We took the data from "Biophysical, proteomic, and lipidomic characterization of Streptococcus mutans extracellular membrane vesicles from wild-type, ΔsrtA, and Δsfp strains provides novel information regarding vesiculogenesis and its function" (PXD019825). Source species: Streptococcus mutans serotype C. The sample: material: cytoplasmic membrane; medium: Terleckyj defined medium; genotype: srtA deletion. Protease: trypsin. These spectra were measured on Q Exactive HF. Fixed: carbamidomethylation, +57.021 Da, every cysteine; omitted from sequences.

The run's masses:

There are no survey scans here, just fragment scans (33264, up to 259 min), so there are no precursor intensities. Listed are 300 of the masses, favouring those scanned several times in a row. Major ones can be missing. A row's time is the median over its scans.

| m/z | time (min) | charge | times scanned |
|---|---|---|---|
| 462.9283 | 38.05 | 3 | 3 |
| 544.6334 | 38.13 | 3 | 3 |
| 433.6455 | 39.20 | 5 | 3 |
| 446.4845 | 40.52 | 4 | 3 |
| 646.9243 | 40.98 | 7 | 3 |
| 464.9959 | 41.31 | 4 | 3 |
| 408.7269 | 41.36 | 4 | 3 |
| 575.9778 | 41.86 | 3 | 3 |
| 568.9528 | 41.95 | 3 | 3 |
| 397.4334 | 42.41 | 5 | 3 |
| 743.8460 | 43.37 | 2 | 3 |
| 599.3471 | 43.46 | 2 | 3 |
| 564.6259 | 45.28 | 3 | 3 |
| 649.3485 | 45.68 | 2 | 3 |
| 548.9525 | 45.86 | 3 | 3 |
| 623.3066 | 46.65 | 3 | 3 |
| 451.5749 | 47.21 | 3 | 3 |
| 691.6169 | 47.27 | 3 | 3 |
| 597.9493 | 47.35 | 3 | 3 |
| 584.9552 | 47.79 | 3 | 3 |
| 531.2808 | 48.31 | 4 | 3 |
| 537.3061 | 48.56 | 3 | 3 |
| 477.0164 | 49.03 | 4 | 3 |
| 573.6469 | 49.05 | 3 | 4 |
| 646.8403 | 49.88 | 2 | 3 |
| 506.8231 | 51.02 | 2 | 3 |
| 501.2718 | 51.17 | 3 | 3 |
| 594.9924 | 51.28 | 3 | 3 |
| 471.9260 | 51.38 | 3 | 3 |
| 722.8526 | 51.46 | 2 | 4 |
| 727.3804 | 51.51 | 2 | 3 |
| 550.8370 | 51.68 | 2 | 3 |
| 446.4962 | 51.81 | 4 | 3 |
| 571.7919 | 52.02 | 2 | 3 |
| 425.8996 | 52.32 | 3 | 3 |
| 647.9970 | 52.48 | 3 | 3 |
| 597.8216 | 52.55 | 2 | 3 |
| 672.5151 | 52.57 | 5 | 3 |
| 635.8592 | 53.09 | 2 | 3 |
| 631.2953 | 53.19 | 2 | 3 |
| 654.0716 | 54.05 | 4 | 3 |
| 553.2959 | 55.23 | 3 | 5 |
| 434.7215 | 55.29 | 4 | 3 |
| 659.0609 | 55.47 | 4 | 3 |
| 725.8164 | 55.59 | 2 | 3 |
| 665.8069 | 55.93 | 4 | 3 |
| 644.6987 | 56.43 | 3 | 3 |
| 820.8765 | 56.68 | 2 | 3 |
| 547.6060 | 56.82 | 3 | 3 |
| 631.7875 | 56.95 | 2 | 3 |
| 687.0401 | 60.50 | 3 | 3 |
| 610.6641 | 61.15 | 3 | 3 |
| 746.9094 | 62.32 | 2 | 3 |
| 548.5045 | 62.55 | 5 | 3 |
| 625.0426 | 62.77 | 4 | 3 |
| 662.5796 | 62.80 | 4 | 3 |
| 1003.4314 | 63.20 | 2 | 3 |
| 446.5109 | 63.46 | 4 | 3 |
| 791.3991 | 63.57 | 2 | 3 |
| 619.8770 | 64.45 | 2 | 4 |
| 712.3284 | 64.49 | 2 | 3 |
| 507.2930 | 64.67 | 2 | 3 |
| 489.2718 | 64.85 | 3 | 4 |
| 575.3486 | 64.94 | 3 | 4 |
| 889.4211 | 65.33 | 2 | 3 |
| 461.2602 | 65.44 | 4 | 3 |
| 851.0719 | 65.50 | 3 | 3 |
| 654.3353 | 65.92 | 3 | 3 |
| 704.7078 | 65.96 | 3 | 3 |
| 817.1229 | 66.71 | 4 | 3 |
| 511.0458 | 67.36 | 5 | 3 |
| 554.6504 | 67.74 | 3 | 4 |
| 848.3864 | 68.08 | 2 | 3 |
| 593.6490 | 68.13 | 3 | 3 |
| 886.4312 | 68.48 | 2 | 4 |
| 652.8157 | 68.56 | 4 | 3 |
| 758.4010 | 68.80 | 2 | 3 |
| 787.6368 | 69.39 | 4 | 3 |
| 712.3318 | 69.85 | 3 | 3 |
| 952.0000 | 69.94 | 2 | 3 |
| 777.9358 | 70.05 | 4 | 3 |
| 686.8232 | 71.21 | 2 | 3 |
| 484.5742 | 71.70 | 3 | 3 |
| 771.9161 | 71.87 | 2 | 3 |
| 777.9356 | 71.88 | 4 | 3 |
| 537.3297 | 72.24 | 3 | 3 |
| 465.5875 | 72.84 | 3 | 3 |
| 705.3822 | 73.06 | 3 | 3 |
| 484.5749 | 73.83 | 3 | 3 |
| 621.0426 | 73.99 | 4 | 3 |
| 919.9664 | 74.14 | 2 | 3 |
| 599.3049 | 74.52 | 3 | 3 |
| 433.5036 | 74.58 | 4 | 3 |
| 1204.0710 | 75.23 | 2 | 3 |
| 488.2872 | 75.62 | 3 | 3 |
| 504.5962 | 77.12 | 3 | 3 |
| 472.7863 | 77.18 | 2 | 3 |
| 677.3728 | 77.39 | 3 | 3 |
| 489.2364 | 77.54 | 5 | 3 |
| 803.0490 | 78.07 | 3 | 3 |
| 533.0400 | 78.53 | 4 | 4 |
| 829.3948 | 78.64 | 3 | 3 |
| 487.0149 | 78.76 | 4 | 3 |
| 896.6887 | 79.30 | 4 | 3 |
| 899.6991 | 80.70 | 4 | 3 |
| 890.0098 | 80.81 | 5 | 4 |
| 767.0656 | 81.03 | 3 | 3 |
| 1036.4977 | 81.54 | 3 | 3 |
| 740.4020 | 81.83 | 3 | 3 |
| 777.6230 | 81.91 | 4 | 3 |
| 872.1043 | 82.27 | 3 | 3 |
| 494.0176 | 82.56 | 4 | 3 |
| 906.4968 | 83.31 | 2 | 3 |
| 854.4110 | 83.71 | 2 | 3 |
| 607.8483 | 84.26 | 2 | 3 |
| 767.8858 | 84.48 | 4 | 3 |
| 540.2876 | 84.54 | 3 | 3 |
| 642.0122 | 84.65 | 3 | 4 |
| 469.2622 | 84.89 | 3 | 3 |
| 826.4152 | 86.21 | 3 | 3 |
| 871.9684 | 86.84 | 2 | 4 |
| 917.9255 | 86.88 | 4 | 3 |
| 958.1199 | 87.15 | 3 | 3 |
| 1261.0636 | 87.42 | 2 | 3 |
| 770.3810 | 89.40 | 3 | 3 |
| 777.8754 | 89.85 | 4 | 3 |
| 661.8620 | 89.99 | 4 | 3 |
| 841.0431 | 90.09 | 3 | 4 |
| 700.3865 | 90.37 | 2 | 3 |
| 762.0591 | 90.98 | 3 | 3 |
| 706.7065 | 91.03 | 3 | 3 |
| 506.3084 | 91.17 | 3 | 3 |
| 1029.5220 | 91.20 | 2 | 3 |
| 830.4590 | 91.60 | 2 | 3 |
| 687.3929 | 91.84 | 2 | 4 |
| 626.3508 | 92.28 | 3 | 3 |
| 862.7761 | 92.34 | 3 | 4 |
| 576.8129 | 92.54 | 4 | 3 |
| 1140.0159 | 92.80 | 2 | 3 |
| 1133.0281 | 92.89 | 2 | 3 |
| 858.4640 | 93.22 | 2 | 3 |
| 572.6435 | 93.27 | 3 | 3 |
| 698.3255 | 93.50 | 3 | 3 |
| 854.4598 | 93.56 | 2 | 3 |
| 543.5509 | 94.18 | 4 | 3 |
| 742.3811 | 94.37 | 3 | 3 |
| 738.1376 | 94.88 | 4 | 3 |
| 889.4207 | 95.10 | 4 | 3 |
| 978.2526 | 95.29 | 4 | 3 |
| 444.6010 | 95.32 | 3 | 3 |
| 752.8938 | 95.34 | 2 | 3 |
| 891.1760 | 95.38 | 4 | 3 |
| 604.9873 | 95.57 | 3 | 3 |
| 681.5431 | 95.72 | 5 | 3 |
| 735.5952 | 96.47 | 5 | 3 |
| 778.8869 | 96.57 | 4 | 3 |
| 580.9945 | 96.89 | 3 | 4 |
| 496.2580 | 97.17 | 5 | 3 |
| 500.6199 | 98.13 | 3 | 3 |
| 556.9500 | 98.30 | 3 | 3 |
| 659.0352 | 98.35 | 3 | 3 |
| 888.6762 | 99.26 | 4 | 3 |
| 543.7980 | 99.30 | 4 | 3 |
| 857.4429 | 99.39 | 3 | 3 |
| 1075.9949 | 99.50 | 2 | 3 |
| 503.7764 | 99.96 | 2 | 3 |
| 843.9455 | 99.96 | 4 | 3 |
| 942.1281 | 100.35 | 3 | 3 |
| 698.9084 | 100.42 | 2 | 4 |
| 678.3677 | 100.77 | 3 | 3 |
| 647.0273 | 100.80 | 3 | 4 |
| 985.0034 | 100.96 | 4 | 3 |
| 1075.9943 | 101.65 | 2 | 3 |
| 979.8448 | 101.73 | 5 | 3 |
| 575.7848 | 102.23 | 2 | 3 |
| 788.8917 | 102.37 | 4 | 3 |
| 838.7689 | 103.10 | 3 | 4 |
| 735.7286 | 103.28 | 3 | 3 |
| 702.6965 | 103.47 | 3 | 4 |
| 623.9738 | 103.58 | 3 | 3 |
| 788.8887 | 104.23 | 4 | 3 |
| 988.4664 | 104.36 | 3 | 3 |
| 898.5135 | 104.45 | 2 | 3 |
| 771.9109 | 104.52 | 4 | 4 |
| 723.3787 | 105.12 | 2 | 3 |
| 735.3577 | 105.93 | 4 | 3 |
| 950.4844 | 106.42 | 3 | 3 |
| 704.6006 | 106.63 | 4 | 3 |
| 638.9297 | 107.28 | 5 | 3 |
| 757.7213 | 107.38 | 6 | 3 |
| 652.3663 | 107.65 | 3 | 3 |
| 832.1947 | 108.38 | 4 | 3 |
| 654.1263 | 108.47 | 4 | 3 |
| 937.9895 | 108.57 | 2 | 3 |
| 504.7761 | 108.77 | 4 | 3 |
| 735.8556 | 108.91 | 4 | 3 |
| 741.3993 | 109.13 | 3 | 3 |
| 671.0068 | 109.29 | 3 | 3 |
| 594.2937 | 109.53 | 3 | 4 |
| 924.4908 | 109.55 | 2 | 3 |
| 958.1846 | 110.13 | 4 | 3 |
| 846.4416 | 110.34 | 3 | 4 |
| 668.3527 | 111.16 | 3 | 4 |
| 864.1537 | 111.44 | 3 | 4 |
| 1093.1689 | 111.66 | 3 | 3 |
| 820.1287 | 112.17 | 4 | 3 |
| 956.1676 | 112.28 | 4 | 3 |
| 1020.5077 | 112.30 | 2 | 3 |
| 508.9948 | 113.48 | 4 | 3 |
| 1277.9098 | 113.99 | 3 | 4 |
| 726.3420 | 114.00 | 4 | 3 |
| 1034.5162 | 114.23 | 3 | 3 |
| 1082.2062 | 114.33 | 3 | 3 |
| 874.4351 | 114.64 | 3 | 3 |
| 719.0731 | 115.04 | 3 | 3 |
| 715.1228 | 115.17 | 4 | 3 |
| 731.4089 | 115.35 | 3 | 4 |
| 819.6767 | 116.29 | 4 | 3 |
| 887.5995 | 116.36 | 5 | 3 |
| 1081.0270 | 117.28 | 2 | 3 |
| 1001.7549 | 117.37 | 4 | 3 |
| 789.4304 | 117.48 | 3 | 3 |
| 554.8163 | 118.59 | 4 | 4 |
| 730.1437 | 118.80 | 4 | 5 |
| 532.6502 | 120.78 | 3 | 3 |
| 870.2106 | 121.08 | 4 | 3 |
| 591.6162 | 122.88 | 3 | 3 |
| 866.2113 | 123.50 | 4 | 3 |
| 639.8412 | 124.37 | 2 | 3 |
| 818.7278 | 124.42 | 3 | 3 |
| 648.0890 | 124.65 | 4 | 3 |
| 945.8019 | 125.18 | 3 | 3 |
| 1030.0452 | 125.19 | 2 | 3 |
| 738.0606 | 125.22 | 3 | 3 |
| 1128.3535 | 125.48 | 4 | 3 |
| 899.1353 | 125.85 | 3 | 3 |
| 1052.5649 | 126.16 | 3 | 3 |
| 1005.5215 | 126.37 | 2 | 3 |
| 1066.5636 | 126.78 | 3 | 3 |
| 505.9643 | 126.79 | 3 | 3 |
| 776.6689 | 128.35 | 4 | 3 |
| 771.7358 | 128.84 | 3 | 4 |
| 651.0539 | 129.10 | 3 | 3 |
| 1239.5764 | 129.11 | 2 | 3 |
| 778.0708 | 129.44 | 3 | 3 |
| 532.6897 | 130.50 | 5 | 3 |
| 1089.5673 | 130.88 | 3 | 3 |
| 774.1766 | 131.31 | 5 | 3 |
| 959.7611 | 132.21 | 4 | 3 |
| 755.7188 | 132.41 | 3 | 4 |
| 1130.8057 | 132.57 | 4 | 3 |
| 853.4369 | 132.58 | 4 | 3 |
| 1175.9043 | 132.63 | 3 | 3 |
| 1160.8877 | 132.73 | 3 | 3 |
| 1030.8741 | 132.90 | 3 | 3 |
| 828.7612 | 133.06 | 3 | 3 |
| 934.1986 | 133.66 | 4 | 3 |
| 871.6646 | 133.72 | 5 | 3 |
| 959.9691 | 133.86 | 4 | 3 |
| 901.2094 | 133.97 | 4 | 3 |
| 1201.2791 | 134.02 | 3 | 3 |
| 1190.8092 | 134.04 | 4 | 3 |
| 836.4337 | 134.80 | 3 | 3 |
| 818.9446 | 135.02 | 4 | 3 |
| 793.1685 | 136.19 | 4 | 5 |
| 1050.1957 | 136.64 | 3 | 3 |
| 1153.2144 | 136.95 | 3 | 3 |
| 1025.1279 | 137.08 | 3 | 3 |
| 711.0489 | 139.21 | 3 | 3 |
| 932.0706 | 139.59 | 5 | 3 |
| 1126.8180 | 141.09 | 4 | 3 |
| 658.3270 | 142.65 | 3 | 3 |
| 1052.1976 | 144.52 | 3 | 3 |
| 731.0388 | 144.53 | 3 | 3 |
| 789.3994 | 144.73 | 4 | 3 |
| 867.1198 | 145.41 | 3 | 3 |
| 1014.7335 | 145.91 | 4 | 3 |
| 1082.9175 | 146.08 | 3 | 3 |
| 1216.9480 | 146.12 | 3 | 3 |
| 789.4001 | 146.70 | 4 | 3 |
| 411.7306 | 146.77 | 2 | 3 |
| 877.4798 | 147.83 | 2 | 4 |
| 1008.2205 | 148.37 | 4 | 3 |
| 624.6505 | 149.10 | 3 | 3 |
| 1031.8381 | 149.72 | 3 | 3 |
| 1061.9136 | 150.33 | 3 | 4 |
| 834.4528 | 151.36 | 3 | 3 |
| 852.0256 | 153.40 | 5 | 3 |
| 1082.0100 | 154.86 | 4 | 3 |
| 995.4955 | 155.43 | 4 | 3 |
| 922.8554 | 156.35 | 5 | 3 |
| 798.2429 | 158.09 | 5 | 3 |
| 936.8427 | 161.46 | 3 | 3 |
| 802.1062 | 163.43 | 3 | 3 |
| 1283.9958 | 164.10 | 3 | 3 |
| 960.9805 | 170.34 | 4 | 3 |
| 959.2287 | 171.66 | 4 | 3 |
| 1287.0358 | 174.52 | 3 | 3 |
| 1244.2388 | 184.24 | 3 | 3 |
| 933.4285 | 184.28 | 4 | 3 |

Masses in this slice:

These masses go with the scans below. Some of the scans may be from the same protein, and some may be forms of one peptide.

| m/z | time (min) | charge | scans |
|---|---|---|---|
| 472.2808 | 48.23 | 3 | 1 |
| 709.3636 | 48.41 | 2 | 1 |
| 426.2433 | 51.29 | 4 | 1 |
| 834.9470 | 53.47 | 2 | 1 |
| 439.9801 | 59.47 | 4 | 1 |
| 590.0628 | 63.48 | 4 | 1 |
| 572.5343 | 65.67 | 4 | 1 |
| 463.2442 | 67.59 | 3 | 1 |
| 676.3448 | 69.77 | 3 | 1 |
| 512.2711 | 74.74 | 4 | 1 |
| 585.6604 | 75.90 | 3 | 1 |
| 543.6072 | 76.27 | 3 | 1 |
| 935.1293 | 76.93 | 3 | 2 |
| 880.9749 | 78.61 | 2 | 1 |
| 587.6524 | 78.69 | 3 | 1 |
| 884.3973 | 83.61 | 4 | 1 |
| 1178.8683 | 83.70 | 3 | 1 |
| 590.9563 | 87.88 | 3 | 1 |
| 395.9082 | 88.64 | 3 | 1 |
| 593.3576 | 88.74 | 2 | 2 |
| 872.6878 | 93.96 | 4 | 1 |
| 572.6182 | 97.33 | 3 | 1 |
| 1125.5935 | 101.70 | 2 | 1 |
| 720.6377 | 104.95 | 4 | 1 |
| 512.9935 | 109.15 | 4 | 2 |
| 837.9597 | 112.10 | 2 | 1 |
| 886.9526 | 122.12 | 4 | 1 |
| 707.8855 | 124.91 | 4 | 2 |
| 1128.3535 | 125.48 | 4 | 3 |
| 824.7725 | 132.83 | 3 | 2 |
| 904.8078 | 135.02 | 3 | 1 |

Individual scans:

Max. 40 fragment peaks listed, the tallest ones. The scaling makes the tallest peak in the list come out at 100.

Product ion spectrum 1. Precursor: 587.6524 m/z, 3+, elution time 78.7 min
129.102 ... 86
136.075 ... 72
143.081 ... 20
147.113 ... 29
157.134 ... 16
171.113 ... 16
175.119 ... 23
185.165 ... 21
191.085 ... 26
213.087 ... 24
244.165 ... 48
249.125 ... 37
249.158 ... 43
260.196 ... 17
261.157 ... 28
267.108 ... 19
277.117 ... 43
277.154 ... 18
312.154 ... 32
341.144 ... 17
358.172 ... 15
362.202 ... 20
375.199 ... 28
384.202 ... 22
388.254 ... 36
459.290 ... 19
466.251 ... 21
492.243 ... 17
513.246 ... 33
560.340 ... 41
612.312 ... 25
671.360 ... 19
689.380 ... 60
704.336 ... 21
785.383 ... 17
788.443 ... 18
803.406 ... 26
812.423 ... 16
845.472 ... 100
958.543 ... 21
Ions assigned:
147.113 → y1+ +K
260.196 → y2+ +L
388.254 → y4+ +GA
459.290 → y5+ +A
560.340 → y6+ +T
689.380 → y7+ +E
788.443 → y8+ +V
845.472 → y9+ +G
958.543 → y10+ +I
277.154 → b2+ +LY
492.243 → b4+ +TN
129.102 → y1-H2O+
671.360 → y7-H2O+
785.383 → b7-H2O+
249.158 → a2+
171.113 → internal IG
213.087 → internal PD
312.154 → internal PDV
136.075 → immonium Y
Potential peptides:
#1 LYTNPDVIGVETAGALK (0.99)
From: Glycerol-3-phosphate dehydrogenase [NAD(P)+] (gpsA, Q93D83)

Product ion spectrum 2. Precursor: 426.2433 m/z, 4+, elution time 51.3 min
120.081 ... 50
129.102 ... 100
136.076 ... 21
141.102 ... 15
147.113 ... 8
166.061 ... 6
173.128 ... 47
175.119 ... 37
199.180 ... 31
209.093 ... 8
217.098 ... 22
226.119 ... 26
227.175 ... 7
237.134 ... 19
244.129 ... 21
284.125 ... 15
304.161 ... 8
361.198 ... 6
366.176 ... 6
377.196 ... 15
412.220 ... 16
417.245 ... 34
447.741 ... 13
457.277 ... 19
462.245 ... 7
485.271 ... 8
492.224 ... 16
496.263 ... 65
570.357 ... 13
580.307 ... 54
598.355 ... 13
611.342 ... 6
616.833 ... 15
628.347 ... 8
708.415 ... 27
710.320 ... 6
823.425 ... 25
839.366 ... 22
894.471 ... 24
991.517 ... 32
Ions assigned:
175.119 → y1+ +R
304.161 → y2+ +E
417.245 → y3+ +L
580.307 → y4+ +Y
823.425 → y6+ +DK
412.220 → y6++
894.471 → y7+ +A
447.741 → y7++
991.517 → y8+ +P
496.263 → y8++
616.833 → y11++ +AGL
227.175 → b2+ +LL
598.355 → b6+
199.180 → a2+
570.357 → a6+
244.129 → internal DK
284.125 → internal PAD
136.076 → immonium Y
Potential peptides:
#1 LLDKAGLPADKYLER (0.99)
From: ABC-type quaternary amine transporter (IGS65_002770, A0AAX1K4H2)

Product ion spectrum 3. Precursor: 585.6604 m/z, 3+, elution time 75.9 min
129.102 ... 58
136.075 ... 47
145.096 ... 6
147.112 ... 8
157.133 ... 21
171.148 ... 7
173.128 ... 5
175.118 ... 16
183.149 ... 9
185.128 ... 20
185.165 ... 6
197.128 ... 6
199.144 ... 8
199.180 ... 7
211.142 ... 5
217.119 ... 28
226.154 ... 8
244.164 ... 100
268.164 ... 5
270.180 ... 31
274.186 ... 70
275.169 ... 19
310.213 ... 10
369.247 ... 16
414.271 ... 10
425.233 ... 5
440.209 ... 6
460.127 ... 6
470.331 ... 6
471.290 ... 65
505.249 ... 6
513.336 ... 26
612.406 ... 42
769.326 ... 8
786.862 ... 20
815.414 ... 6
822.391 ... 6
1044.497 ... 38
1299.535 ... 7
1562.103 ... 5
Ions assigned:
147.112 → y1+ +K
244.164 → y2+ +P
414.271 → y4+ +AV
513.336 → y5+ +V
612.406 → y6+ +V
1044.497 → b9+
129.102 → y1-H2O+
226.154 → y2-H2O+
268.164 → internal AVP
270.180 → internal VVA
310.213 → internal PLV
369.247 → internal VVVA
460.127 → internal DDND
Potential peptides:
#1 KFPLVDDNDVVVAVPK (0.90)
From: Cystathionine gamma-synthase (IGS65_000130, A0AAX1K2R8)

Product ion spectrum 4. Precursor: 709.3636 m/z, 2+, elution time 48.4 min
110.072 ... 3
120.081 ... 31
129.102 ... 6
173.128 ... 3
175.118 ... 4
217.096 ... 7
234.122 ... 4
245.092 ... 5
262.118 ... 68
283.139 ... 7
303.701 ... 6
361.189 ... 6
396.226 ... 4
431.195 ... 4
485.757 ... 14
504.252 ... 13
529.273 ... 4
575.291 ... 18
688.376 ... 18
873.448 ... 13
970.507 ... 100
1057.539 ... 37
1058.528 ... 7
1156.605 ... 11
Ions assigned:
175.118 → y1+ +R
504.252 → y5+
575.291 → y6+ +A
688.376 → y7+ +L
873.448 → y9+ +GQ
970.507 → y10+ +P
485.757 → y10++
1057.539 → y11+ +S
529.273 → y11++
1156.605 → y12+ +V
262.118 → b2+ +FN
361.189 → b3+ +V
1058.528 → b11+
245.092 → b2-NH3+
431.195 → b4-NH3+
234.122 → a2+
283.139 → internal PGQ
396.226 → internal PGQL
120.081 → immonium F
Potential peptides:
#1 FNVSPGQLASGNAR (0.99)
From: CDP-diglyceride synthetase (SMU_1593c, Q8DT06)

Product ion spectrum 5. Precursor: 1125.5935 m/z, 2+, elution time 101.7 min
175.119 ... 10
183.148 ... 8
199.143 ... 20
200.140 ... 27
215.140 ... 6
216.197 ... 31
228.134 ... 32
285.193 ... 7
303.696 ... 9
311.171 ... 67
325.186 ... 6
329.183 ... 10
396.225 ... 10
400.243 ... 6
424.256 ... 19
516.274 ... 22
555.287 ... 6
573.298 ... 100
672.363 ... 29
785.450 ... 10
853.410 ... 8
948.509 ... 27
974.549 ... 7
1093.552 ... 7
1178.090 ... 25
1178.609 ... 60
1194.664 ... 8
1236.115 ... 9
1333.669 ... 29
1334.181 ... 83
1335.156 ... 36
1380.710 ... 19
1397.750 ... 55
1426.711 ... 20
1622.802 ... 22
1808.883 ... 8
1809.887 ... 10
Ions assigned:
516.274 → y6+
573.298 → y7+ +G
672.363 → y8+ +V
785.450 → y9+ +L
948.509 → y10+ +Y
1194.664 → y12+ +FV
1380.710 → y14+ +GE
1622.802 → y16+ +NQ
1808.883 → y18+ +SV
228.134 → b2+ +NI
329.183 → b3+ +T
555.287 → y7-H2O+
311.171 → b3-H2O+
424.256 → b4-H2O+
200.140 → a2+
215.140 → internal IT
1809.887 → y18+ M+1
Potential peptides:
#1 NITISVNQGEFVYLVGPSGAGK (0.99)
From: Cell division ATP-binding protein FtsE (ftsE, A0AAX1K3Y1)

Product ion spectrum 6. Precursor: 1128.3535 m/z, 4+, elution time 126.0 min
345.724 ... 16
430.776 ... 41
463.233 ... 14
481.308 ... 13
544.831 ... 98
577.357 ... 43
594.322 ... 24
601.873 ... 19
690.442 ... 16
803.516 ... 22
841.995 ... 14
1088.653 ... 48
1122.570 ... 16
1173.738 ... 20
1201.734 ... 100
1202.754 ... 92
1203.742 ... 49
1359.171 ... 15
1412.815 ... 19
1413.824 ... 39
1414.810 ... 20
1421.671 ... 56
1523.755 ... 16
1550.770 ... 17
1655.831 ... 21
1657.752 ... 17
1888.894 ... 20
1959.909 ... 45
Ions assigned: none made
Potential peptides: no peptide assigned

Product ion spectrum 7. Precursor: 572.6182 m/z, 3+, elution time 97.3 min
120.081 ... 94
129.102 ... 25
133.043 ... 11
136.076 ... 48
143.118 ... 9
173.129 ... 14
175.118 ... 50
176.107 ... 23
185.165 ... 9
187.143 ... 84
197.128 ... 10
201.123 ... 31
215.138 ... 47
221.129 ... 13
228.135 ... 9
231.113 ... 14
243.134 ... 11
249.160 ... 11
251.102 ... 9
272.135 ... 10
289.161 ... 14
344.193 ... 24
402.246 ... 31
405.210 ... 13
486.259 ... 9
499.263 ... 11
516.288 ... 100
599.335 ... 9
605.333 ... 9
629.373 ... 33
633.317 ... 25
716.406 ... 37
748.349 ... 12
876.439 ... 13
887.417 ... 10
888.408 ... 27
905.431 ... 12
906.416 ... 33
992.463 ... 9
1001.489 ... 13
Ions assigned:
175.118 → y1+ +R
289.161 → y2+ +N
402.246 → y3+ +L
516.288 → y4+ +N
629.373 → y5+ +L
716.406 → y6+ +S
876.439 → y7+ +C
272.135 → y2-NH3+
499.263 → y4-NH3+
231.113 → b2-H2O+
344.193 → b3-H2O+
221.129 → a2+
173.129 → internal SL-CO
201.123 → internal SL
228.135 → internal LN
251.102 → internal YS
120.081 → immonium F
133.043 → immonium C(cam)
136.076 → immonium Y
Potential peptides:
#1 FTIYSLDCSLNLNR (0.99)
From: YbhB/YbcL family Raf kinase inhibitor-like protein (IGS65_000370, A0AAX1K3B4)
Looks chimeric with: TLEIAAVLGTNDITER [z=3] - b2+ 215.138, y3+ 405.210, b6+ 599.335, y5+ 633.317, y8+ 905.431

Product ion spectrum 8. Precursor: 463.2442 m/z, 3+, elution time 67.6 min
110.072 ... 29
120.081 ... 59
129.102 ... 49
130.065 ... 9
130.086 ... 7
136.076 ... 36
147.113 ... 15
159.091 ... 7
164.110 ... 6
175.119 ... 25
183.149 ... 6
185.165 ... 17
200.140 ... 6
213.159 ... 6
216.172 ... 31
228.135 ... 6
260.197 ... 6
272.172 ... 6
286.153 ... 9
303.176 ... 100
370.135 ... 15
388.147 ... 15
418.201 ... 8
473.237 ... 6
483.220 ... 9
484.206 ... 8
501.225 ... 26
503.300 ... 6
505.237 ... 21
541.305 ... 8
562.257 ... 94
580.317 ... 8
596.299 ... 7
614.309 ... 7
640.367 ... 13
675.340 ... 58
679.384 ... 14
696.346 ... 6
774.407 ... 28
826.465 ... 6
Ions assigned:
175.119 → y1+ +R
303.176 → y2+ +Q
418.201 → y3+ +D
505.237 → y4+ +S
562.257 → y5+ +G
675.340 → y6+ +L
774.407 → y7+ +V
388.147 → b4+
501.225 → b5+ +I
614.309 → b6+ +L
826.465 → b8+ +VL
286.153 → y2-NH3+
370.135 → b4-H2O+
483.220 → b5-H2O+
484.206 → b5-NH3+
596.299 → b6-H2O+
696.346 → b7-NH3+
473.237 → a5+
185.165 → internal LV-CO
200.140 → internal NI-CO
213.159 → internal LV
228.135 → internal NI
Potential peptides:
#1 DGTNILVLGSDQR (0.99)
From: Regulatory protein MsrR (IGS65_004160, A0AAX1K4H7)

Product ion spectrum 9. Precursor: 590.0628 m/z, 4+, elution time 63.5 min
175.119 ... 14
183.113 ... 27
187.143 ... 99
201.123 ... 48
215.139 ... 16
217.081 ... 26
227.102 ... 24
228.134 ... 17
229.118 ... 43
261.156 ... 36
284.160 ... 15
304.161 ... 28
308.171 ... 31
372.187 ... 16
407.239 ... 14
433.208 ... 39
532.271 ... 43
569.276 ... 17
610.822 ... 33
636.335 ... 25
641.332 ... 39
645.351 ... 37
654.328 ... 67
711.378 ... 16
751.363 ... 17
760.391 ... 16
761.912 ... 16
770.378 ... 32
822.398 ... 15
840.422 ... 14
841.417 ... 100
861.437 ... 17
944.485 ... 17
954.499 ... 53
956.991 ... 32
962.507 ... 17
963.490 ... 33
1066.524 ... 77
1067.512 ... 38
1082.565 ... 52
Ions assigned:
261.156 → y2+ +NK
636.335 → y5+ +FVE
751.363 → y6+ +D
822.398 → y7+ +A
308.171 → b3+ +LGH
407.239 → b4+ +V
944.485 → b9+
654.328 → b12++ +HPE
372.187 → y3-H2O+
532.271 → b10-H2O++
433.208 → internal ADFV
Potential peptides:
#1 LGHVTAIHDHPELIADFVENK via the M+2 peak (0.90)
From: Adenosine deaminase (add, Q8DTN8)

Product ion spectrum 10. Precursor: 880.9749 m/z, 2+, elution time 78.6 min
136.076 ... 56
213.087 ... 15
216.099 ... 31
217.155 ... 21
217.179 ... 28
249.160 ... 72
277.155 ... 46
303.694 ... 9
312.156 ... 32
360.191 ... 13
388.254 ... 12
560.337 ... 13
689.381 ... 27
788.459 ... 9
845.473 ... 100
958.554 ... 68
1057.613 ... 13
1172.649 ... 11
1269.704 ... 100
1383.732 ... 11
Same neutral mass as scan 1, in a different charge state and at about the same time. The peaks in common include that scan's b2+, y4+, y6+, y7+, y8+, y9+ and y10+.
Ions assigned:
388.254 → y4+
560.337 → y6+ +TA
689.381 → y7+ +E
788.459 → y8+ +V
845.473 → y9+ +G
958.554 → y10+ +I
1057.613 → y11+ +V
1172.649 → y12+ +D
1269.704 → y13+ +P
1383.732 → y14+ +N
277.155 → b2+ +LY
360.191 → b3-H2O+
249.160 → a2+
213.087 → internal PD
216.099 → internal TN
312.156 → internal PDV
136.076 → immonium Y
Potential peptides:
#1 LYTNPDVIGVETAGALK (0.99)
From: Glycerol-3-phosphate dehydrogenase [NAD(P)+] (gpsA, Q93D83)

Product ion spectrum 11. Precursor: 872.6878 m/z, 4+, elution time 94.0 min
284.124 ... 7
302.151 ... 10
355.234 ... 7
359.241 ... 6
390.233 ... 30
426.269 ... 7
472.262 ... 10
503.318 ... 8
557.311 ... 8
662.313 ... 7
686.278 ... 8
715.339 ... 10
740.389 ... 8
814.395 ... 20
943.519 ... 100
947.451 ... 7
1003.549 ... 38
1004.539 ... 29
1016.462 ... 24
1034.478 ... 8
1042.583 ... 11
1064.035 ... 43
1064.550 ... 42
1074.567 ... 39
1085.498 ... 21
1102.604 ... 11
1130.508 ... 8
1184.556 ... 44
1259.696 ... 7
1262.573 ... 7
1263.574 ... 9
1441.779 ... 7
Ions assigned:
390.233 → y4+
503.318 → y5+ +I
943.519 → y9+
472.262 → y9++
1042.583 → y10+ +V
1441.779 → y14+
1064.035 → y20++
662.313 → b7+
947.451 → b10+ +AVD
1034.478 → b11+ +S
1262.573 → b13+ +VE
302.151 → b3-H2O+
715.339 → b8-H2O+
1016.462 → b11-H2O+
686.278 → internal PDDLNM
1263.574 → b13+ M+1
Potential peptides:
#1 FATVGGEAVDSVEVPDDLNMKDGVVPNQTISVGK (0.90)
From: Regulatory protein MsrR (IGS65_004160, A0AAX1K4H7)

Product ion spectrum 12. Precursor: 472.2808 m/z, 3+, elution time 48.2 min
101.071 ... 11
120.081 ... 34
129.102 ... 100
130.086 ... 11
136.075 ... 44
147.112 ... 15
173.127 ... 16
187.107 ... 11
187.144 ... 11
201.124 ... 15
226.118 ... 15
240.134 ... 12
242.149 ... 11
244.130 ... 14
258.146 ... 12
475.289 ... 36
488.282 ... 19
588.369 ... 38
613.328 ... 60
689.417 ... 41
Ions assigned:
147.112 → y1+ +K
475.289 → y4+ +SLQ
588.369 → y5+ +L
689.417 → y6+ +T
613.328 → b5+
129.102 → y1-H2O+
130.086 → y1-NH3+
258.146 → y2-NH3+
240.134 → b2-NH3+
120.081 → b2-H2O++
173.127 → internal LS-CO
201.124 → internal LS
242.149 → internal QL
101.071 → immonium Q
Potential peptides:
#1 KQLQDLTLSLQK (0.90)
From: ABC-type quaternary amine transporter (IGS65_002770, A0AAX1K4H2)

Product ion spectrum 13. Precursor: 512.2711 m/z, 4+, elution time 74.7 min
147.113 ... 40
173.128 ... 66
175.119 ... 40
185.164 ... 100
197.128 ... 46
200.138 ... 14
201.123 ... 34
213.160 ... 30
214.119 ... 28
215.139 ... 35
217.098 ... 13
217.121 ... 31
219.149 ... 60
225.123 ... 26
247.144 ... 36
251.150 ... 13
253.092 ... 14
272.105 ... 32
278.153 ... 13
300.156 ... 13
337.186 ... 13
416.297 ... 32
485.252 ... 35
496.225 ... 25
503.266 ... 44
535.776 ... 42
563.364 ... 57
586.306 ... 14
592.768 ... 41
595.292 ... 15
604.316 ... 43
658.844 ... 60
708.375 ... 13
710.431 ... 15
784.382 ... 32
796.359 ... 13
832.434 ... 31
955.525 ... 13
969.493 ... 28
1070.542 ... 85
Ions assigned:
147.113 → y1+ +K
832.434 → y7+
278.153 → y7+++
969.493 → y8+ +H
485.252 → y8++
1070.542 → y9+ +T
535.776 → y9++
658.844 → y11++ +FV
708.375 → y12++ +V
300.156 → b3+ +ELG
225.123 → b2-H2O+
215.139 → a2+
Potential peptides:
#1 ELGMTVVFVTHDIEEAKK (0.90)
From: ABC-type quaternary amine transporter (IGS65_002770, A0AAX1K4H2)

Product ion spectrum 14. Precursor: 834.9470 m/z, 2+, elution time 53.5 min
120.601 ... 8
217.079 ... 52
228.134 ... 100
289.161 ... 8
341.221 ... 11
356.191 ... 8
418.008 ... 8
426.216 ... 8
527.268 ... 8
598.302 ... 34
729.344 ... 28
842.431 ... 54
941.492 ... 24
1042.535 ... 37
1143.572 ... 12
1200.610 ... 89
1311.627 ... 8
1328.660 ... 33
Ions assigned:
289.161 → y2+ +NR
426.216 → y3+ +H
527.268 → y4+ +T
598.302 → y5+ +A
729.344 → y6+ +M
842.431 → y7+ +L
941.492 → y8+ +V
1042.535 → y9+ +T
1143.572 → y10+ +T
1200.610 → y11+ +G
1328.660 → y12+ +Q
228.134 → b2+ +IN
341.221 → b3+ +L
1311.627 → y12-NH3+
356.191 → internal NLQ
Potential peptides:
#1 INLQGTTVLMATHNR (0.99)
From: Cell division ATP-binding protein FtsE (ftsE, A0AAX1K3Y1)

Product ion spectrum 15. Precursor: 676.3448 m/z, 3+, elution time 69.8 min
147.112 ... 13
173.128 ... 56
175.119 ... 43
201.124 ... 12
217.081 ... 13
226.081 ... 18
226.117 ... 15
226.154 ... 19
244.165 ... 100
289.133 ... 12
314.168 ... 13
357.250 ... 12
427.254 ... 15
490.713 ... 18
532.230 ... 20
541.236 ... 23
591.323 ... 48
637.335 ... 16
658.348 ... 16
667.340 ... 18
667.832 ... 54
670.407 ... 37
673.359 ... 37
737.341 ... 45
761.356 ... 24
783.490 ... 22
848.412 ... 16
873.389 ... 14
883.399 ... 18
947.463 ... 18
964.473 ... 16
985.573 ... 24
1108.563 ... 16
Ions assigned:
147.112 → y1+ +K
244.165 → y2+ +P
357.250 → y3+ +L
670.407 → y6+ +LAE
783.490 → y7+ +I
737.341 → b6+
490.713 → b8++ +QD
541.236 → b9++ +T
226.154 → y2-H2O+
637.335 → y11-NH3++
532.230 → b9-H2O++
314.168 → internal LAE
427.254 → internal ILAE
Potential peptides:
#1 FSDHLHQDTYILAELPK (0.99)
From: Cystathionine gamma-synthase (IGS65_000130, A0AAX1K2R8)

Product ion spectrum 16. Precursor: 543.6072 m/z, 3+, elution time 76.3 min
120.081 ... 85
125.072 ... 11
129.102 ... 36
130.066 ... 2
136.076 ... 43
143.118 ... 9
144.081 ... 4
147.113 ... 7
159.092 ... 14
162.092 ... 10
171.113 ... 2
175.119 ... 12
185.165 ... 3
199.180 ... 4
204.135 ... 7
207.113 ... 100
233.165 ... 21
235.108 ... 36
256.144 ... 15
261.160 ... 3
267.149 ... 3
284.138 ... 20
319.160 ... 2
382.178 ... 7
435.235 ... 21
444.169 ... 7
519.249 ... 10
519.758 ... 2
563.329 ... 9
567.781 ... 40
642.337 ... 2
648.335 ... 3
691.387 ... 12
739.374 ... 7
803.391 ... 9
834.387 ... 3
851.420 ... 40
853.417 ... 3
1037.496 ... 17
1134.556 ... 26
Ions assigned:
175.119 → y1+ +R
435.235 → y3+ +PY
563.329 → y4+ +K
691.387 → y5+ +Q
851.420 → y6+ +C
1037.496 → y7+ +W
519.249 → y7++
1134.556 → y8+ +P
567.781 → y8++
235.108 → b2+ +SF
382.178 → b3+ +F
834.387 → y6-NH3+
207.113 → a2+
233.165 → internal FI-CO
256.144 → internal PW-CO
261.160 → internal FI
284.138 → internal PW
444.169 → internal PWC
120.081 → immonium F
136.076 → immonium Y
159.092 → immonium W
Potential peptides:
#1 SFFIPWCQKPYR (0.99)
From: Dipeptidase (SMU_1303c, Q8DTN0)

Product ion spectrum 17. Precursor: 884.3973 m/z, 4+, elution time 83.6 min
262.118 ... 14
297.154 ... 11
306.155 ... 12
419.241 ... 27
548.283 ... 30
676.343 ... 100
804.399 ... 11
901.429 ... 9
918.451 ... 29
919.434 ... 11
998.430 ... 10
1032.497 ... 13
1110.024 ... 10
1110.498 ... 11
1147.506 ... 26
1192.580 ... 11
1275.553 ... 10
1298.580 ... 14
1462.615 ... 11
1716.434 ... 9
Ions assigned:
306.155 → y2+ +MR
419.241 → y3+ +L
548.283 → y4+ +E
676.343 → y6+ +GA
804.399 → y7+ +Q
918.451 → y8+ +N
1032.497 → y9+ +N
1147.506 → y10+ +D
1275.553 → y11+ +Q
901.429 → y8-NH3+
297.154 → b4-H2O+
262.118 → internal FN
Potential peptides:
#1 GVSADNYSYDNKLNSAFNIGEQDNNQGAELMR (0.90)
From: Regulatory protein MsrR (IGS65_004160, A0AAX1K4H7)

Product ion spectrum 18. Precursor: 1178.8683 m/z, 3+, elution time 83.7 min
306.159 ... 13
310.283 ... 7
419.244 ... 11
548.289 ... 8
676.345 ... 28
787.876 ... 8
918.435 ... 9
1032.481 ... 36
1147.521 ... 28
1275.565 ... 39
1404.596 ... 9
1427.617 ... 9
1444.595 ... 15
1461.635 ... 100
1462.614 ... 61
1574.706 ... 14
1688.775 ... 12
The same neutral mass as scan 17, in a different charge state and at about the same time. Shared peaks include scan 17's y2+, y3+, y4+, y6+, y8+, y9+, y10+ and y11+.
Ions assigned:
306.159 → y2+ +MR
419.244 → y3+ +L
548.289 → y4+ +E
676.345 → y6+ +GA
918.435 → y8+ +NQ
1032.481 → y9+ +N
1147.521 → y10+ +D
1275.565 → y11+ +Q
1404.596 → y12+ +E
1461.635 → y13+ +G
1574.706 → y14+ +I
787.876 → y14++
1688.775 → y15+ +N
1427.617 → b13+
1444.595 → y13-NH3+
Potential peptides:
#1 GVSADNYSYDNKLNSAFNIGEQDNNQGAELMR (0.90)
From: Regulatory protein MsrR (IGS65_004160, A0AAX1K4H7)

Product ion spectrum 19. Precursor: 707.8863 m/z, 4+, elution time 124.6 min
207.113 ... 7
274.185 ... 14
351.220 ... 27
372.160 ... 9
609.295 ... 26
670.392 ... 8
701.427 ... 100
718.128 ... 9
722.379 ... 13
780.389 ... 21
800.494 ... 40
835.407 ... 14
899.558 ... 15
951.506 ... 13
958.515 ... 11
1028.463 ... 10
Ions assigned:
701.427 → y6+
351.220 → y6++
800.494 → y7+ +V
899.558 → y8+ +V
372.160 → b3+ +AYH
1028.463 → b9+
835.407 → b15++
207.113 → a2+
Potential peptides:
#1 AYHDLEDALKDIDAVLFVVPTKVTR (0.90)
From: Glycerol-3-phosphate dehydrogenase [NAD(P)+] (gpsA, Q93D83)

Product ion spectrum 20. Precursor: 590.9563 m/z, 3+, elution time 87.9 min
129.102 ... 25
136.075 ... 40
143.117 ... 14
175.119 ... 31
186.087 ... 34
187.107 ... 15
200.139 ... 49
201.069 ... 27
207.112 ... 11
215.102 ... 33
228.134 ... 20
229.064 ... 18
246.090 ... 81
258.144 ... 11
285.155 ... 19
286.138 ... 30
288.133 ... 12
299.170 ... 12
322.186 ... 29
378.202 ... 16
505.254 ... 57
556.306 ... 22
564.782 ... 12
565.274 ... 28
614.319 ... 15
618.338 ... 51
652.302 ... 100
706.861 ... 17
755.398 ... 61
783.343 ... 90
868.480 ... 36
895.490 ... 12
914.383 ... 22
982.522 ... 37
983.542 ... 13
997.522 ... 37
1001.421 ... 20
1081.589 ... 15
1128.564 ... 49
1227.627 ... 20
Ions assigned:
175.119 → y1+ +R
322.186 → y2+ +F
565.274 → y4+ +NE
652.302 → y5+ +S
783.343 → y6+ +M
914.383 → y7+ +M
1001.421 → y8+ +S
228.134 → b2+ +NI
556.306 → b5+ +KEA
200.139 → a2+
Potential peptides:
#1 NIKEAITSMMSNEFR (0.99)
From: Glycerol-3-phosphate dehydrogenase [NAD(P)+] (gpsA, Q93D83)
Looks chimeric with: MNIGQVMELHLGMAAR [z=3] - b2+ 246.090, y5+ 505.254, y6+ 618.338, y7+ 755.398, y8+ 868.480, y9+ 997.522, y10+ 1128.564, y11+ 1227.627

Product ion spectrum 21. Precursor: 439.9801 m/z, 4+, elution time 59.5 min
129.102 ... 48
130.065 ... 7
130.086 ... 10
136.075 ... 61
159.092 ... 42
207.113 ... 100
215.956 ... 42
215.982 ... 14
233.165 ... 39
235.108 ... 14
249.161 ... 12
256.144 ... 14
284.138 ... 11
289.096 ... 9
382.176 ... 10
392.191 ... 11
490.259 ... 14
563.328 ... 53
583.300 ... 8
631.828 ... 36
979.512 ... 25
Relative to scan 16, the neutral mass is about 128.09 Da heavier. Shared peaks include that scan's b2+ and b3+. Moved by the same mass, divided by the ion's charge: that scan's y3+ to 563.328 (y4+ here), y6+ to 979.512 (y7+ here), y7++ to 583.300 (y8++ here), y8++ to 631.828 (y9++ here).
Ions assigned:
563.328 → y4+
979.512 → y7+ +CQK
490.259 → y7++
583.300 → y8++ +W
631.828 → y9++ +P
235.108 → b2+ +SF
382.176 → b3+ +F
129.102 → y1-H2O+
130.086 → y1-NH3+
207.113 → a2+
256.144 → internal PW-CO
284.138 → internal PW
289.096 → internal CQ
136.075 → immonium Y
159.092 → immonium W
Potential peptides:
#1 SFFIPWCQKPYRK (0.99)
From: Dipeptidase (SMU_1303c, Q8DTN0)

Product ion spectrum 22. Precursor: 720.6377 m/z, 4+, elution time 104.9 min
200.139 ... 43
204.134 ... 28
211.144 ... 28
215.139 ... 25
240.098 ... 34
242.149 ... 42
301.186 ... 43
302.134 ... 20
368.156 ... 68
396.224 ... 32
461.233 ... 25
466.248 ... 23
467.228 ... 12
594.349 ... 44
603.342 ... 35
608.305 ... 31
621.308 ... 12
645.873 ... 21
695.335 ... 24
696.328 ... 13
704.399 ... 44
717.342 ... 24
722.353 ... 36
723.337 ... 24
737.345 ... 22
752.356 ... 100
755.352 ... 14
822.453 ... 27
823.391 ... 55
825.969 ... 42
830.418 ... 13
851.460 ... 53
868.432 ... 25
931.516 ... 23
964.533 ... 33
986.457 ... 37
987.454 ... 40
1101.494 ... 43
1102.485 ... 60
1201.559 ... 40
Ions assigned:
204.134 → y2+ +GK
603.342 → y7+
704.399 → y8+ +T
851.460 → y9+ +F
964.533 → y10+ +L
645.873 → y13++ +PTK
931.516 → y18++
240.098 → b2-NH3+
368.156 → b3-NH3+
466.248 → b4-H2O+
467.228 → b4-NH3+
755.352 → b7-H2O+
868.432 → b8-H2O+
242.149 → internal ALG
Potential peptides:
#1 QQQVMSAIMSQIKDPTKLFTGSAALGK via the M+1 peak (0.90)
From: Regulatory protein MsrR (IGS65_004160, A0AAX1K4H7)

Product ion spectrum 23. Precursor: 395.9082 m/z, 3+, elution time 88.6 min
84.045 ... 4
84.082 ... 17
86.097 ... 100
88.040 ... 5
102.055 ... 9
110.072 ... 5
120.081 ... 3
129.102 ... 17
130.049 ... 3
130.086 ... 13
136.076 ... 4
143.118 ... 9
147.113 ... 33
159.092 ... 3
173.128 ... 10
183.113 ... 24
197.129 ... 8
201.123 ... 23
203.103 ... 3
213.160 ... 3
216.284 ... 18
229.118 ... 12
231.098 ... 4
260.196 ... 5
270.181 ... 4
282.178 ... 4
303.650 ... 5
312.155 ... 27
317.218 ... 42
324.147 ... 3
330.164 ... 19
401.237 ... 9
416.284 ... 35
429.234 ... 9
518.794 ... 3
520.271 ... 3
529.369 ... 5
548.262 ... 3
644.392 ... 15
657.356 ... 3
Ions assigned:
147.113 → y1+ +K
260.196 → y2+ +L
317.218 → y3+ +G
416.284 → y4+ +V
529.369 → y5+ +L
644.392 → y6+ +D
201.123 → b2+ +VT
330.164 → b3+ +E
429.234 → b4+ +V
129.102 → y1-H2O+
130.086 → y1-NH3+
183.113 → b2-H2O+
312.155 → b3-H2O+
173.128 → a2+
401.237 → a4+
203.103 → internal TE-CO
213.160 → internal VL
229.118 → internal EV
231.098 → internal TE
270.181 → internal LVG
84.045 → immonium E-H2O
84.082 → immonium K-NH3
86.097 → immonium L/I
88.040 → immonium D
102.055 → immonium E
Potential peptides:
#1 VTEVLDLVGLK (0.99)
From: Cell division ATP-binding protein FtsE (ftsE, A0AAX1K3Y1)

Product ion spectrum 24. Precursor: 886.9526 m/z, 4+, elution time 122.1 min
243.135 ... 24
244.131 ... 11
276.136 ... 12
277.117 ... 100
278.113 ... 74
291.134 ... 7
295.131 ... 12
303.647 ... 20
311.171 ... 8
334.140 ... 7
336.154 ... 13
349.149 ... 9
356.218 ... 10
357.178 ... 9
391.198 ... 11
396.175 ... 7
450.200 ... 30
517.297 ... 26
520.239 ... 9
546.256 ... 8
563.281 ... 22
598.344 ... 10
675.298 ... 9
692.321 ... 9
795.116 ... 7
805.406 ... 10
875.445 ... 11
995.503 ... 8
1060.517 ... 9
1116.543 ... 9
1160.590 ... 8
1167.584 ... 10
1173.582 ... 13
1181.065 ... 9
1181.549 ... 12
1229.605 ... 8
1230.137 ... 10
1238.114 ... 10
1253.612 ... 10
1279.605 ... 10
Ions assigned:
295.131 → y2+ +EF
396.175 → y3+ +T
336.154 → b3+ +TAY
450.200 → b4+ +N
563.281 → b5+ +I
692.321 → b6+ +E
805.406 → b7+ +L
277.117 → y2-H2O+
1253.612 → y11-NH3+
546.256 → b5-NH3+
675.298 → b6-NH3+
276.136 → internal GAF
349.149 → internal AYN
356.218 → internal IEL
357.178 → internal NIE
391.198 → internal YNI
520.239 → internal YNIE
Potential peptides:
#1 TAYNIELIELLSDKHLEYEKETGAFQLTEF (0.60)
From: DNA-directed RNA polymerase subunit epsilon (rpoY, A0AAX1K0I5), if the peptide is right

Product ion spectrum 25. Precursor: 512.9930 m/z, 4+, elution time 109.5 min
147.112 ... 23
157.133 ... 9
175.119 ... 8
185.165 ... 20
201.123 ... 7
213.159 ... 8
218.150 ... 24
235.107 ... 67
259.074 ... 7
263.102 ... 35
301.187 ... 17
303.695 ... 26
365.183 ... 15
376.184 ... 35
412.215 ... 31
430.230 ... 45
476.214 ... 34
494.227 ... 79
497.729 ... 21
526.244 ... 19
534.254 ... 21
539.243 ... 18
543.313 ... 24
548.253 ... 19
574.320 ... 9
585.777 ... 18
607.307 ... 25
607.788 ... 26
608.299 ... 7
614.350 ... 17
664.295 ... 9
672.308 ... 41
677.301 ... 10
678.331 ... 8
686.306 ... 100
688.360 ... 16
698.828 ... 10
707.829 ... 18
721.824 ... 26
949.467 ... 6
Ions assigned: none made
Potential peptides: not identified

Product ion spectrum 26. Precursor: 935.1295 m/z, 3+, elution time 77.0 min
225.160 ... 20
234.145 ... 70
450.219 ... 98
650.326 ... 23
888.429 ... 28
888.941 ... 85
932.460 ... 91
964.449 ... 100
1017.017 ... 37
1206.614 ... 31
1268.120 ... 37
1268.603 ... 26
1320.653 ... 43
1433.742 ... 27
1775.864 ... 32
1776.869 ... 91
Ions assigned:
234.145 → y2+ +SK
450.219 → y4+ +SE
650.326 → y6+ +TV
964.449 → y9+ +GQE
1320.653 → y12+ +DKL
1433.742 → y13+ +I
1775.864 → y16+ +PNM
888.429 → y16++
1017.017 → y19++ +GIS
Potential peptides:
#1 VAVSDNGQGISPNMIDKLGQETVSESK (0.90)
From: Sensor protein LytS (lytS, Q8DVB6)

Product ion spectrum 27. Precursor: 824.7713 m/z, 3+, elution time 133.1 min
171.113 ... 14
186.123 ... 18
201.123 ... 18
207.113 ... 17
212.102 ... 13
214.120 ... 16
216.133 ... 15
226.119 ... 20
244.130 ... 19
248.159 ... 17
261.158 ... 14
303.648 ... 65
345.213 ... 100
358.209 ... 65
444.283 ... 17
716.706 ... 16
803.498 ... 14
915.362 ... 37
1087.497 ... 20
Ions assigned:
248.159 → y2+ +TK
345.213 → y3+ +P
444.283 → y4+ +V
803.498 → y7+ +LFV
207.113 → a2+
Potential peptides:
#1 AYHDLEDALKDIDAVLFVVPTK (0.60)
From: Glycerol-3-phosphate dehydrogenase [NAD(P)+] (gpsA, Q93D83), if the peptide is right

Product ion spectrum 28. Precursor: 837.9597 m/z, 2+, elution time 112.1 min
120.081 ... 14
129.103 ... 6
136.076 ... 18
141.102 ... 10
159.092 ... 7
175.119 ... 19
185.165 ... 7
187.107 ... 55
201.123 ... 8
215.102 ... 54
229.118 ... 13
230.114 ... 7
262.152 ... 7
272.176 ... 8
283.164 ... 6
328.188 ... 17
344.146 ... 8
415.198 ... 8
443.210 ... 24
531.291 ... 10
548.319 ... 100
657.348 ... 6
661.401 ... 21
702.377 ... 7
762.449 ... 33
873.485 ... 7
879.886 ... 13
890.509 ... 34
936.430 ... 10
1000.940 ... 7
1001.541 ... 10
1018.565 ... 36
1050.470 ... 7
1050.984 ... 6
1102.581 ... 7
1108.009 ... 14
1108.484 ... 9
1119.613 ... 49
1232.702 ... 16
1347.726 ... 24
Ions assigned:
175.119 → y1+ +R
548.319 → y4+ +PYL
661.401 → y5+ +L
762.449 → y6+ +T
890.509 → y7+ +Q
1018.565 → y8+ +Q
1119.613 → y9+ +T
1232.702 → y10+ +L
1347.726 → y11+ +D
215.102 → b2+ +DV
328.188 → b3+ +L
443.210 → b4+ +D
657.348 → b6+ +LT
531.291 → y4-NH3+
873.485 → y7-NH3+
1001.541 → y8-NH3+
1102.581 → y9-NH3+
187.107 → a2+
201.123 → internal LD-CO
229.118 → internal LD
230.114 → internal TQ
136.076 → immonium Y
Potential peptides:
#1 DVLDLTQQTLPYLR (0.99)
From: Sensor protein LytS (lytS, Q8DVB6)

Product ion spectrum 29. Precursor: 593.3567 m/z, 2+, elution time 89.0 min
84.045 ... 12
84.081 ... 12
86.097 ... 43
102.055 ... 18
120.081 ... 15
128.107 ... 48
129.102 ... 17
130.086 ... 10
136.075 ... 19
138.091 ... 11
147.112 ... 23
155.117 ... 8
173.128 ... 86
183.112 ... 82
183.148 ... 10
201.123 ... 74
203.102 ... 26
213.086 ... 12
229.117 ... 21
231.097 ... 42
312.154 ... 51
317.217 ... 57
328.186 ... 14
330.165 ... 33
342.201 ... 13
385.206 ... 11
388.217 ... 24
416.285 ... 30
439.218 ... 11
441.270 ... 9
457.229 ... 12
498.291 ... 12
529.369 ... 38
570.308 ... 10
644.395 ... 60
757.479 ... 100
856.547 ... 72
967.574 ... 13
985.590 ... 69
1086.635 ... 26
Same neutral mass as scan 23, at another charge and at about the same time. Recurring here: that scan's b2+, b3+, y1+, y3+, y4+, y5+ and y6+.
Ions assigned:
147.112 → y1+ +K
317.217 → y3+ +GL
416.285 → y4+ +V
529.369 → y5+ +L
644.395 → y6+ +D
757.479 → y7+ +L
856.547 → y8+ +V
985.590 → y9+ +E
1086.635 → y10+ +T
201.123 → b2+ +VT
330.165 → b3+ +E
129.102 → y1-H2O+
130.086 → y1-NH3+
967.574 → y9-H2O+
183.112 → b2-H2O+
312.154 → b3-H2O+
173.128 → a2+
203.102 → internal TE-CO
213.086 → internal TE-H2O
229.117 → internal EV
231.097 → internal TE
328.186 → internal VLD
342.201 → internal EVL
385.206 → internal DLVG
441.270 → internal VLDL
457.229 → internal EVLD
84.045 → immonium E-H2O
84.081 → immonium K-NH3
86.097 → immonium L/I
102.055 → immonium E
Potential peptides:
#1 VTEVLDLVGLK (0.99)
From: Cell division ATP-binding protein FtsE (ftsE, A0AAX1K3Y1)

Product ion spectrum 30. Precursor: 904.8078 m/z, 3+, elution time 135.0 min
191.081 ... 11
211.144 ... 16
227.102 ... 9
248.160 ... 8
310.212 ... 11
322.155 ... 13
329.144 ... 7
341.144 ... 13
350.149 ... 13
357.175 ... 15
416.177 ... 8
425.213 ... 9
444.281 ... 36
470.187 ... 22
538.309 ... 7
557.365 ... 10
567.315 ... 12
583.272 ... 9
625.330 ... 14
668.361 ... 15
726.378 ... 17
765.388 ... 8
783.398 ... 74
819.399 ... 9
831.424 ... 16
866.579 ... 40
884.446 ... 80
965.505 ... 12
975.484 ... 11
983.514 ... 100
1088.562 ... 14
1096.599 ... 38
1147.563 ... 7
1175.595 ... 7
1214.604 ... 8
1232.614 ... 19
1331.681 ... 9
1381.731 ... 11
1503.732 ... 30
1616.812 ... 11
Ions assigned:
425.213 → y3+ +YSR
625.330 → y5+ +SI
726.378 → y6+ +T
783.398 → y7+ +G
884.446 → y8+ +T
983.514 → y9+ +V
1096.599 → y10+ +I
1381.731 → y13+ +GDL
357.175 → b4+
567.315 → b6+ +PL
668.361 → b7+ +T
831.424 → b8+ +Y
975.484 → b10+ +SG
1088.562 → b11+ +L
1175.595 → b12+ +S
1232.614 → b13+ +G
1331.681 → b14+ +V
1503.732 → b16+ +GD
1616.812 → b17+ +L
765.388 → y7-H2O+
965.505 → y9-H2O+
1214.604 → b13-H2O+
211.144 → internal PL
329.144 → internal GVGD
341.144 → internal GADP
Potential peptides:
#1 LGADPLTYSGLSGVGDLIVTGTSIYSR (0.99)
From: Glycerol-3-phosphate dehydrogenase [NAD(P)+] (gpsA, Q93D83)

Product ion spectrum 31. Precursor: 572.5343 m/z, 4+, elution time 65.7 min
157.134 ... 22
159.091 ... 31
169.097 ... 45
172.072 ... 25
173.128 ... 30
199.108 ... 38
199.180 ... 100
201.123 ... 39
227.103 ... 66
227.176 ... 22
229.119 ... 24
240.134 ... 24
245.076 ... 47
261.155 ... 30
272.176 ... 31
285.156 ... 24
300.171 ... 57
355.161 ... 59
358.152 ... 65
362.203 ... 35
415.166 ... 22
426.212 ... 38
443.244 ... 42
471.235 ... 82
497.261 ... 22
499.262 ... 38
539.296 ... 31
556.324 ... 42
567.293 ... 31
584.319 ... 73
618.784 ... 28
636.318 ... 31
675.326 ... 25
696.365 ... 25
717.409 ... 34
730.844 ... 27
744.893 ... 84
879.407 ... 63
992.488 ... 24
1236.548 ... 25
Ions assigned:
261.155 → y2+ +NK
362.203 → y3+ +T
499.262 → y4+ +H
636.318 → y5+ +H
879.407 → y7+ +NE
992.488 → y8+ +I
618.784 → y10++ +DE
675.326 → y11++ +L
300.171 → b2+ +IW
471.235 → b4+ +GN
584.319 → b5+ +I
730.844 → y12-NH3++
567.293 → b5-NH3+
272.176 → a2+
556.324 → a5+
285.156 → internal GNI
355.161 → internal PEQ
358.152 → internal WGN
159.091 → immonium W
Potential peptides:
#1 IWGNIPEQLDEINEHHTNK (0.99)
From: Glycerol-3-phosphate dehydrogenase [NAD(P)+] (gpsA, Q93D83)

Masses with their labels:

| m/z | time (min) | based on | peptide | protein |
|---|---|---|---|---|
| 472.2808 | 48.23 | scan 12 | KQLQDLTLSLQK | ABC-type quaternary amine transporter (A0AAX1K4H2) |
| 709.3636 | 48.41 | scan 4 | FNVSPGQLASGNAR | CDP-diglyceride synthetase (Q8DT06) |
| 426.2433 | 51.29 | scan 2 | LLDKAGLPADKYLER | ABC-type quaternary amine transporter (A0AAX1K4H2) |
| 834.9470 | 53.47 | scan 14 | INLQGTTVLMATHNR | ftsE |
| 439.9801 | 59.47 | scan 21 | SFFIPWCQKPYRK | Dipeptidase (Q8DTN0) |
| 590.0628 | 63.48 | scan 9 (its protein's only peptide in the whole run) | LGHVTAIHDHPELIADFVENK via the M+2 peak | add (rests on one peptide) |
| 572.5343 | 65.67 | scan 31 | IWGNIPEQLDEINEHHTNK | gpsA |
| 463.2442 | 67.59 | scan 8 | DGTNILVLGSDQR | Regulatory protein MsrR (A0AAX1K4H7) |
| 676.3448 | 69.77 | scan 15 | FSDHLHQDTYILAELPK | Cystathionine gamma-synthase (A0AAX1K2R8) |
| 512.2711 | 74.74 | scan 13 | ELGMTVVFVTHDIEEAKK | ABC-type quaternary amine transporter (A0AAX1K4H2) |
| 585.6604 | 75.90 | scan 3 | KFPLVDDNDVVVAVPK | Cystathionine gamma-synthase (A0AAX1K2R8) |
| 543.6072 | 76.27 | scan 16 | SFFIPWCQKPYR | Dipeptidase (Q8DTN0) |
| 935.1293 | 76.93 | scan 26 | VAVSDNGQGISPNMIDKLGQETVSESK | lytS |
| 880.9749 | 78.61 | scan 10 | LYTNPDVIGVETAGALK | gpsA |
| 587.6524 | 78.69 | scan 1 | LYTNPDVIGVETAGALK | gpsA |
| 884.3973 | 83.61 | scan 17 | GVSADNYSYDNKLNSAFNIGEQDNNQGAELMR | Regulatory protein MsrR (A0AAX1K4H7) |
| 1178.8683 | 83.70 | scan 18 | GVSADNYSYDNKLNSAFNIGEQDNNQGAELMR | Regulatory protein MsrR (A0AAX1K4H7) |
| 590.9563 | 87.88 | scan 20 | NIKEAITSMMSNEFR | gpsA |
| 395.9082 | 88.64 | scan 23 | VTEVLDLVGLK | ftsE |
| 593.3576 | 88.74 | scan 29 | VTEVLDLVGLK | ftsE |
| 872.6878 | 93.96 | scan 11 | FATVGGEAVDSVEVPDDLNMKDGVVPNQTISVGK | Regulatory protein MsrR (A0AAX1K4H7) |
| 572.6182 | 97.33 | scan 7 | FTIYSLDCSLNLNR | YbhB/YbcL family Raf kinase inhibitor-like protein (A0AAX1K3B4) |
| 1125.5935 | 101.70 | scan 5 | NITISVNQGEFVYLVGPSGAGK | ftsE |
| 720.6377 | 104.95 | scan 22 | QQQVMSAIMSQIKDPTKLFTGSAALGK via the M+1 peak | Regulatory protein MsrR (A0AAX1K4H7) |
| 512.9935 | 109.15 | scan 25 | unlabelled | - |
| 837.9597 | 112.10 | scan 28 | DVLDLTQQTLPYLR | lytS |
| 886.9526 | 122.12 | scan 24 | TAYNIELIELLSDKHLEYEKETGAFQLTEF (uncertain) | rpoY, if the peptide is right |
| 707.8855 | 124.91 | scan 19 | AYHDLEDALKDIDAVLFVVPTKVTR | gpsA |
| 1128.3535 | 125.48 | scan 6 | unlabelled | - |
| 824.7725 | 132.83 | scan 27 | AYHDLEDALKDIDAVLFVVPTK (uncertain) | gpsA, if the peptide is right |
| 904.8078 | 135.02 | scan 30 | LGADPLTYSGLSGVGDLIVTGTSIYSR | gpsA |

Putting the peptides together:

- Scans 1, 10, 19, 20, 30 and 31: 5 peptides of Glycerol-3-phosphate dehydrogenase [NAD(P)+] (gpsA, Q93D83). These scans cover residues 31-49, 63-87, 178-194, 232-258 and 318-332 of its 339 residues. Scan 27 may belong here too.
- Scans 2, 12 and 13: 3 peptides of ABC-type quaternary amine transporter (IGS65_002770, A0AAX1K4H2). These scans cover residues 117-131 and 172-201 of its 240 residues.
- Scans 3 and 15: 2 peptides of Cystathionine gamma-synthase (IGS65_000130, A0AAX1K2R8). These scans cover residues 6-21 and 127-143 of its 196 residues.
- Scans 5, 14, 23 and 29: 3 peptides of Cell division ATP-binding protein FtsE (ftsE, A0AAX1K3Y1). These scans cover residues 22-43, 120-130 and 185-199 of its 230 residues.
- Scans 8, 11, 17, 18 and 22: 4 peptides of Regulatory protein MsrR (IGS65_004160, A0AAX1K4H7). These scans cover residues 184-196, 236-267, 307-340 and 368-394 of its 462 residues.
- Scans 16 and 21: 2 peptides of Dipeptidase (SMU_1303c, Q8DTN0). These scans cover residues 264-276 of its 466 residues.
- Scans 26 and 28: 2 peptides of Sensor protein LytS (lytS, Q8DVB6). These scans cover residues 215-228 and 503-529 of its 580 residues.